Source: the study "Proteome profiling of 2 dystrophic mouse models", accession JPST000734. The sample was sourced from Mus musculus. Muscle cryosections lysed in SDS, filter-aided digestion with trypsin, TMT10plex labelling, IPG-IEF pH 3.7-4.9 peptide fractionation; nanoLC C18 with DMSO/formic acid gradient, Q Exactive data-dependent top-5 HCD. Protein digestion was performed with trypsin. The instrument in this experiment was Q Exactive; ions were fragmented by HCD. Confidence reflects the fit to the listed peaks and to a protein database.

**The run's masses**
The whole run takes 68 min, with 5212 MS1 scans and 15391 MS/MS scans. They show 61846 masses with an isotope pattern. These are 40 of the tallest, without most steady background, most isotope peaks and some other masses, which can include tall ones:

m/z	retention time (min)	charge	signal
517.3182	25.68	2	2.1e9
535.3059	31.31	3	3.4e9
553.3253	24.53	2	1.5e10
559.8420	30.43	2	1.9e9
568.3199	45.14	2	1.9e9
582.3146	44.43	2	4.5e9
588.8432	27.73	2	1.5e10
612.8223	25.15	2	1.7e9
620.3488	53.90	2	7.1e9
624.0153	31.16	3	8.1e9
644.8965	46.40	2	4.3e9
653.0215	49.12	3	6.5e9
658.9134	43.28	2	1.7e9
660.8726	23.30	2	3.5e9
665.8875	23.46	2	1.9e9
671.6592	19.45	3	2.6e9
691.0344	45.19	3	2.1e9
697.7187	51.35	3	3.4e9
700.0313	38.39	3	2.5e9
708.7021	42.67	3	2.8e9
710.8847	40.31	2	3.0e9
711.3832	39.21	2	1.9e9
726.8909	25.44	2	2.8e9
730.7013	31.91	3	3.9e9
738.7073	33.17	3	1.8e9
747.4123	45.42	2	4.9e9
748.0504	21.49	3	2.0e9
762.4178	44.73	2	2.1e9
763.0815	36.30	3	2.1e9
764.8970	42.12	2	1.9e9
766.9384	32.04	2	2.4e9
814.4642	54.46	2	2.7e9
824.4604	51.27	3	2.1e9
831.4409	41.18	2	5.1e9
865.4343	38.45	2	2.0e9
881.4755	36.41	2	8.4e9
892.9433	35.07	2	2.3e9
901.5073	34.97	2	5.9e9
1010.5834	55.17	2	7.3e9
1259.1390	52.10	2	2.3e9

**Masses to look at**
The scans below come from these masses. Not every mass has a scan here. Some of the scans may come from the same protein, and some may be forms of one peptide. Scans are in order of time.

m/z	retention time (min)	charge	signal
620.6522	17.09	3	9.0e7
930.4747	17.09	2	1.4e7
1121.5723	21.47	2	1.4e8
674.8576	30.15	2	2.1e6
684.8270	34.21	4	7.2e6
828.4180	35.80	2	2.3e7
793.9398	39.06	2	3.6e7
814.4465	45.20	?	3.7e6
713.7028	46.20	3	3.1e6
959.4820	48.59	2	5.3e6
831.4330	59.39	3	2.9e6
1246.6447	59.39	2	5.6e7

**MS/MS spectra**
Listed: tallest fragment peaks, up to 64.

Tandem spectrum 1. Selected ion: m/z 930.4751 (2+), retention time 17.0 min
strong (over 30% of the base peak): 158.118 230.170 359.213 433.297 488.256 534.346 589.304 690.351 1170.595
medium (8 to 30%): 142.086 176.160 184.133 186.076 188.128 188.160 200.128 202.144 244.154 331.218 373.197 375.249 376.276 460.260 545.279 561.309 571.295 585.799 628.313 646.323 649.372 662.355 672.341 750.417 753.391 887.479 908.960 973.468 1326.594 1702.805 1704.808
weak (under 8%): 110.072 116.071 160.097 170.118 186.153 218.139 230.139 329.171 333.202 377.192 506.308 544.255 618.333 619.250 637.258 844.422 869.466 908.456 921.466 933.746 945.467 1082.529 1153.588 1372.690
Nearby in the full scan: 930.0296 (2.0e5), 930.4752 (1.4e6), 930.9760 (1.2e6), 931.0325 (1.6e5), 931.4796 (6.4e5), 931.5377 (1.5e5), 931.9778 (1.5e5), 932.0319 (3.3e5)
What each peak is:
y1+ +K[TMT6plex]	376.276
y2+ +G	433.297
y3+ +T	534.346
y4+ +D	649.372
y5+ +T	750.417
y6+ +H	887.479
y9+ +PGE	1170.595
y9++	585.799
y11+ +TT	1372.690
b1+ +[TMT6plex]-E	359.213
b2+ +E	488.256
b3+ +T	589.304
b4+ +T	690.351
b6+ +PG	844.422
b7+ +E	973.468
b10+ +HTD	1326.594
y6-H2O+	869.466
b3-H2O+	571.295
b4-H2O+	672.341
a1+	331.218
a2+	460.260
a3+	561.309
a4+	662.355
a7+	945.467
precursor-H2O++	921.466
internal PGEHTD	637.258
imm. H	110.072
whole tag	230.170
Suggested sequence: [TMT6plex]-EETTPGEHTDTGK[TMT6plex]
Confidence: 0.99
Runners-up: none in contention
From: CapZ-interacting protein (Rcsd1, Q3UZA1)

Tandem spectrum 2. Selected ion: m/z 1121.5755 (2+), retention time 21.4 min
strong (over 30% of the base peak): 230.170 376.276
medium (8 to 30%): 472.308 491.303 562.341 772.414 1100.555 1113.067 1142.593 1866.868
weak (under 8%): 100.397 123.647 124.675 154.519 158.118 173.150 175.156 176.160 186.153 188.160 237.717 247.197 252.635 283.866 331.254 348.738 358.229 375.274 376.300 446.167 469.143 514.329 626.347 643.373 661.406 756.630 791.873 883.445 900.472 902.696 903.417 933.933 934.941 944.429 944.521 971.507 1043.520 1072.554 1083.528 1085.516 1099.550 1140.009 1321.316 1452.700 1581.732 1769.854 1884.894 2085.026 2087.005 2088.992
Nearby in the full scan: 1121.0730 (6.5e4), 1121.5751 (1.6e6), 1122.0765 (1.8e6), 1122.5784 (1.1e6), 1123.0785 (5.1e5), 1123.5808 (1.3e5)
What each peak is:
y1+ +K[TMT6plex]	376.276
y2+ +D	491.303
y3+ +A	562.341
y4+ +V	661.406
y9+	1142.593
y15+	1884.894
b1+ +[TMT6plex]-Q	358.229
b2+ +R	514.329
b3+ +E	643.373
b4+ +E	772.414
b5+ +Q	900.472
b6+ +A	971.507
b7+ +E	1100.555
b11+	1452.700
b12+ +E	1581.732
b15+ +VAD	1866.868
b15++	933.933
y13-NH3++	791.873
b3-NH3+	626.347
b5-NH3+	883.445
b7-NH3+	1083.528
a7+	1072.554
precursor-NH3++	1113.067
whole tag	230.170
Suggested sequence: [TMT6plex]-QREEQAEPD[Dehydrated]GTEVADK[TMT6plex]
Confidence: 0.75
Runners-up: [TMT6plex]-QREEQAEPDGT[Dehydrated]EVADK[TMT6plex] (0.10)
From: Myosin-4 (Myh4, Q5SX39) (or a close relative)

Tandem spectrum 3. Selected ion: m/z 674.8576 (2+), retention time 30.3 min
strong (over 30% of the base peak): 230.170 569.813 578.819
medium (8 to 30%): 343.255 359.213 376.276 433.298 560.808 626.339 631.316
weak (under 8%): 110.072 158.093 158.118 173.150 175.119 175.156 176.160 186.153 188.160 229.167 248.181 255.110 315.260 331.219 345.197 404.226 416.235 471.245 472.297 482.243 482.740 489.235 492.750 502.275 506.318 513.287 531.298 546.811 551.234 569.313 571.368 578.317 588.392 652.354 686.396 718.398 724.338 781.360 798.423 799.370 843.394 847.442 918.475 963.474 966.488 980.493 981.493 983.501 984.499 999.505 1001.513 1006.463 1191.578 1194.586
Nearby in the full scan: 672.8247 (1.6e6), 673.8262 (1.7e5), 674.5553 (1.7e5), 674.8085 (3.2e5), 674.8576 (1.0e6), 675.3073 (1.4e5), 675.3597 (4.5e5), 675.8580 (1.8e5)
What each peak is:
y1+ +R	175.119
y5+	502.275
y6+ +E	631.316
y8+ +PD	843.394
y9+ +Y	1006.463
b1+ +[TMT6plex]-I	343.255
b2+ +Y	506.318
b4+ +PD	718.398
b5+ +E	847.442
b6+ +A	918.475
y1-NH3+	158.093
a1+	315.260
whole tag	230.170
Suggested sequence: [TMT6plex]-IYPDEAAANR
Confidence: 0.80
Runners-up: none in contention
From: AMP deaminase 1 (Ampd1, Q3V1D3), if the peptide is right

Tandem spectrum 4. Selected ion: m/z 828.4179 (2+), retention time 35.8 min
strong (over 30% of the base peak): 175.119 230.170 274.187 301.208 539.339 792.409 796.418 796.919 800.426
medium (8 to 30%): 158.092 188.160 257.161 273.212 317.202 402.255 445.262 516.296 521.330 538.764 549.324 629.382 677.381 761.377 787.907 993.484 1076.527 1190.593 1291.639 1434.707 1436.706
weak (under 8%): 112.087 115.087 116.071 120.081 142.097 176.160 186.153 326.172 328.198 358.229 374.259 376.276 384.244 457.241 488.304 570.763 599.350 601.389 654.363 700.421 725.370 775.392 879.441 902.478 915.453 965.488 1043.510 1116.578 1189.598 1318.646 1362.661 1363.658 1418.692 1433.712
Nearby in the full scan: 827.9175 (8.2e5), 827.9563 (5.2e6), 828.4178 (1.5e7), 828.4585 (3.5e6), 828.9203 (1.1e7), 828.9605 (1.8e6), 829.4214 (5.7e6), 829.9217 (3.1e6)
What each peak is:
y1+ +R	175.119
y2+ +V	274.187
b1+ +[TMT6plex]-A	301.208
b2+ +T	402.255
b3+ +F	549.324
b4+ +Q	677.381
b5+ +D	792.409
b6+ +S	879.441
b7+ +N	993.484
y1-NH3+	158.092
y2-NH3+	257.161
y5-CH4SO+	599.350
y7-CH4SO+	800.426
y8-CH4SO+	915.453
y9-CH4SO+	1043.510
b2-H2O+	384.244
b8-CH4SO+	1076.527
b9-CH4SO+	1189.598
b10-CH4SO+	1318.646
a1+	273.212
a2+	374.259
a3+	521.330
a7+	965.488
precursor-CH4SO++	796.418
imm. R-NH3	112.087
imm. F	120.081
whole tag	230.170
precursor-CH4SO++ isotope	796.919
Suggested sequence: [TMT6plex]-ATFQDSNM[Oxidation]LEVR
Confidence: 0.99
Runners-up: none in contention
From: Dihydroorotate dehydrogenase (quinone), mitochondrial (Dhodh, O35435)
Further peaks fit a co-eluting peptide: [TMT6plex]-SQAIASDVDYK[TMT6plex] (2+, m/z 827.96): y1+ 376.276, b2+ 445.262, b3+ 516.296, y2+ 539.339, b4+ 629.382, y3+ 654.363, b5+ 700.421, b7+ 902.478, b9+ 1116.578

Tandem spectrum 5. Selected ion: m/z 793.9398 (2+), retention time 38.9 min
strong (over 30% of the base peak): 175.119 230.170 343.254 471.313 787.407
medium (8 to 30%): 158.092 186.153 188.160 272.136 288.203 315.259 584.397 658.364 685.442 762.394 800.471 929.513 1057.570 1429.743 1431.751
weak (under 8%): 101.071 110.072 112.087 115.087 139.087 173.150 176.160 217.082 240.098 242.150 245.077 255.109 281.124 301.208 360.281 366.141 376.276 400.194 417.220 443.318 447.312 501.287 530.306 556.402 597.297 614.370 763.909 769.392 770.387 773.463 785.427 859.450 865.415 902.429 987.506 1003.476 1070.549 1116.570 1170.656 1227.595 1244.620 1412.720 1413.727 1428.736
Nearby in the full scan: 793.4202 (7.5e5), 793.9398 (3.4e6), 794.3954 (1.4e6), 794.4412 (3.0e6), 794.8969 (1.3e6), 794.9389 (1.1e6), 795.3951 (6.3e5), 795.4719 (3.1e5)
What each peak is:
y1+ +R	175.119
y3+ +QN	417.220
y4+ +L	530.306
y5+ +Q	658.364
y6+ +E	787.407
y7+ +D	902.429
y8+ +T	1003.476
y9+ +L	1116.570
y10+ +Q	1244.620
b1+ +[TMT6plex]-L	343.254
b2+ +Q	471.313
b3+ +L	584.397
b4+ +T	685.442
b5+ +D	800.471
b6+ +E	929.513
b7+ +Q	1057.570
b8+ +L	1170.656
y1-NH3+	158.092
y2-NH3+	272.136
y3-NH3+	400.194
y6-H2O+	769.392
y6-NH3+	770.387
y10-NH3+	1227.595
a1+	315.259
a2+	443.318
a3+	556.402
precursor-NH3++	785.427
internal TD	217.082
internal QL	242.150
internal DE	245.077
imm. Q	101.071
imm. R-NH3	112.087
whole tag	230.170
Suggested sequence: [TMT6plex]-LQLTDEQLQNR
Confidence: 0.99
Runners-up: none in contention
From: von Willebrand factor A domain-containing protein 8 (Vwa8, Q8CC88)

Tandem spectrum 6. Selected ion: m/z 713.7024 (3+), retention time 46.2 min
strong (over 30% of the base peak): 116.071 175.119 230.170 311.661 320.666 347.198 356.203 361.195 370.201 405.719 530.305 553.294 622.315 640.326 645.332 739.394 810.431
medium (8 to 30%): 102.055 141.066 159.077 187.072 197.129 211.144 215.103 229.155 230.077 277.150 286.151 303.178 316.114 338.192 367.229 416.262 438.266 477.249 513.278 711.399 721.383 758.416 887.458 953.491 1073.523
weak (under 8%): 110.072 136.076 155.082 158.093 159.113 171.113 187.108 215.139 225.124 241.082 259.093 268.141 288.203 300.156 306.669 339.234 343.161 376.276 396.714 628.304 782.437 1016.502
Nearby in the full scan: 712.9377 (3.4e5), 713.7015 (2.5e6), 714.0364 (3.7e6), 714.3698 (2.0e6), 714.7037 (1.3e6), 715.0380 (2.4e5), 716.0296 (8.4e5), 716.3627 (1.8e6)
What each peak is:
y1+ +R	175.119
y2+ +Q	303.178
y3+ +L	416.262
y4+ +N	530.305
y5+ +D	645.332
y6+ +I	758.416
y7+ +Q[Deamidated]	887.458
y8+ +E	1016.502
y9+ +G	1073.523
b1+ +[TMT6plex]-H	367.229
b2+ +A	438.266
b3+ +D	553.294
b3++	277.150
b7+	953.491
b7++	477.249
y1-NH3+	158.093
y2-NH3+	286.151
y4-NH3+	513.278
y5-NH3+	628.304
a1+	339.234
internal VAE	300.156
internal GEQ[Deamidated]	316.114
internal IDN	343.161
imm. E	102.055
imm. H	110.072
whole tag	230.170
Suggested sequence: [TMT6plex]-HADTVAELGEQ[Deamidated]IDNLQR
Confidence: 0.99
Runners-up: none in contention
From: a variant or close relative of Myosin-4 (Myh4, Q5SX39)

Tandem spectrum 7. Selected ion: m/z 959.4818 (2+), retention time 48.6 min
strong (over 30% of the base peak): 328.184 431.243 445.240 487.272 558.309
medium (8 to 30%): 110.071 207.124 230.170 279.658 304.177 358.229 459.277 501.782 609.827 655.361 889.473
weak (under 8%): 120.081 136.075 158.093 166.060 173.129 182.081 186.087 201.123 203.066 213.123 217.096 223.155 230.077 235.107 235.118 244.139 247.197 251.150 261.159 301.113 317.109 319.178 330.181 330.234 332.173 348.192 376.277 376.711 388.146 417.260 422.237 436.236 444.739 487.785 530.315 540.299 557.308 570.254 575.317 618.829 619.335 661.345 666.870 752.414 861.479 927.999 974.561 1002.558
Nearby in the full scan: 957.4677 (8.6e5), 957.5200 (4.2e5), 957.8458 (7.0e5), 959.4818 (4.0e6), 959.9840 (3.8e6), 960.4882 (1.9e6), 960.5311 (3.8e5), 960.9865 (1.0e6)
What each peak is:
y1+ +Y	182.081
b1+ +[TMT6plex]-Q	358.229
b2+ +E	487.272
b3+ +A	558.309
b4+ +P	655.361
b5+ +P	752.414
b6+ +H	889.473
b7+ +I	1002.558
b7++	501.782
b8++ +F	575.317
b9++ +S	618.829
y2-H2O+	235.107
b3-H2O+	540.299
b9-H2O++	609.827
a1+	330.234
a2+	459.277
a3+	530.315
a6+	861.479
a7+	974.561
internal NA-CO	158.093
internal SI-CO	173.129
internal NA	186.087
internal SI	201.123
internal SD	203.066
internal PH-CO	207.124
internal HI-CO	223.155
internal DN	230.077
internal PH	235.118
internal HI	251.150
internal IF	261.159
internal DNA	301.113
internal SDN	317.109
internal IFS-H2O	330.181
internal PPH	332.173
internal IFS	348.192
internal SDNA	388.146
imm. H	110.071
imm. F	120.081
imm. Y	136.075
whole tag	230.170
b9++ isotope	619.335
Suggested sequence: [TMT6plex]-QEAPPHIFSISDNAY
Confidence: 0.99
Runners-up: none in contention
From: Myosin-4 (Myh4, Q5SX39) (or a close relative)

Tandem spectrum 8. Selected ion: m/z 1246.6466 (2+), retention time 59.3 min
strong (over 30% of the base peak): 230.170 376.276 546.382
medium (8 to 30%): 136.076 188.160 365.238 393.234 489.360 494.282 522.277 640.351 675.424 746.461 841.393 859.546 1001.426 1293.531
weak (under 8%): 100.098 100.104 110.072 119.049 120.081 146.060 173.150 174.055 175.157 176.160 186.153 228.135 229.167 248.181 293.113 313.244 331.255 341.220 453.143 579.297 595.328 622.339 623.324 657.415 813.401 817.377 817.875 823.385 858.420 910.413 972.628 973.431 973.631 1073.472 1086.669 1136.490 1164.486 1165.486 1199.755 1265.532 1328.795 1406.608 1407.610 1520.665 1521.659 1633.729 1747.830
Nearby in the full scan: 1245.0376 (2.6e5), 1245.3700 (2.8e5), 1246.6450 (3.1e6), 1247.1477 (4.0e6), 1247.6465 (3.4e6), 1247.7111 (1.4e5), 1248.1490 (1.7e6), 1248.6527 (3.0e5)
What each peak is:
y1+ +K[TMT6plex]	376.276
y2+ +L	489.360
y3+ +G	546.382
y4+ +E	675.424
y5+ +A	746.461
y6+ +I	859.546
y7+ +L	972.628
y8+ +N	1086.669
y9+ +L	1199.755
y10+ +E	1328.795
b1+ +[TMT6plex]-Y	393.234
b2+ +E	522.277
b3+ +T	623.324
b4+ +W[Dioxidation]	841.393
b5+ +C[Carbamidomethyl]	1001.426
b6+ +Y	1164.486
b7+ +E	1293.531
b8+ +L	1406.608
b9+ +N	1520.665
b10+ +L	1633.729
y4-H2O+	657.415
b4-H2O+	823.385
a1+	365.238
a2+	494.282
a3+	595.328
a4+	813.401
a5+	973.431
a6+	1136.490
a7+	1265.532
internal LN	228.135
internal YE	293.113
internal LNL	341.220
internal C[Carbamidomethyl]YE	453.143
imm. Y	136.076
whole tag	230.170
b6+ isotope	1165.486
b8+ isotope	1407.610
b9+ isotope	1521.659
Suggested sequence: [TMT6plex]-YETW[Dioxidation]C[Carbamidomethyl]YELNLIAEGLK[TMT6plex]
Confidence: 0.90
Runners-up: none in contention
From: AMP deaminase 1 (Ampd1, Q3V1D3)

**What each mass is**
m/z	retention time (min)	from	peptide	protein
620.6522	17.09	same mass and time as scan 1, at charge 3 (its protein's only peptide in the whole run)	[TMT6plex]-EETTPGEHTDTGK[TMT6plex]	Rcsd1 (rests on one peptide)
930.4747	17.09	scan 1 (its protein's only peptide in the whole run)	[TMT6plex]-EETTPGEHTDTGK[TMT6plex]	Rcsd1 (rests on one peptide)
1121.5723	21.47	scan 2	[TMT6plex]-QREEQAEPD[Dehydrated]GTEVADK[TMT6plex] (site uncertain)	Myh4 (or a close relative)
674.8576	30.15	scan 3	[TMT6plex]-IYPDEAAANR (uncertain)	Ampd1, if the peptide is right
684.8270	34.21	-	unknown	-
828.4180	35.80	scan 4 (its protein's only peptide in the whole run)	[TMT6plex]-ATFQDSNM[Oxidation]LEVR	Dhodh (rests on one peptide)
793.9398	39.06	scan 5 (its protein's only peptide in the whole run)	[TMT6plex]-LQLTDEQLQNR	Vwa8 (rests on one peptide)
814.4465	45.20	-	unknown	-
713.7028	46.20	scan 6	[TMT6plex]-HADTVAELGEQ[Deamidated]IDNLQR	a variant or close relative of Myh4
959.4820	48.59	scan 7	[TMT6plex]-QEAPPHIFSISDNAY	Myh4 (or a close relative)
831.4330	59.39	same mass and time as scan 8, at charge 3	[TMT6plex]-YETW[Dioxidation]C[Carbamidomethyl]YELNLIAEGLK[TMT6plex]	Ampd1
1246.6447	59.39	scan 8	[TMT6plex]-YETW[Dioxidation]C[Carbamidomethyl]YELNLIAEGLK[TMT6plex]	Ampd1

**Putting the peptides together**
- Scans 2, 6 and 7: 3 peptides of Myosin-4 (Myh4, Q5SX39) or of its close relatives.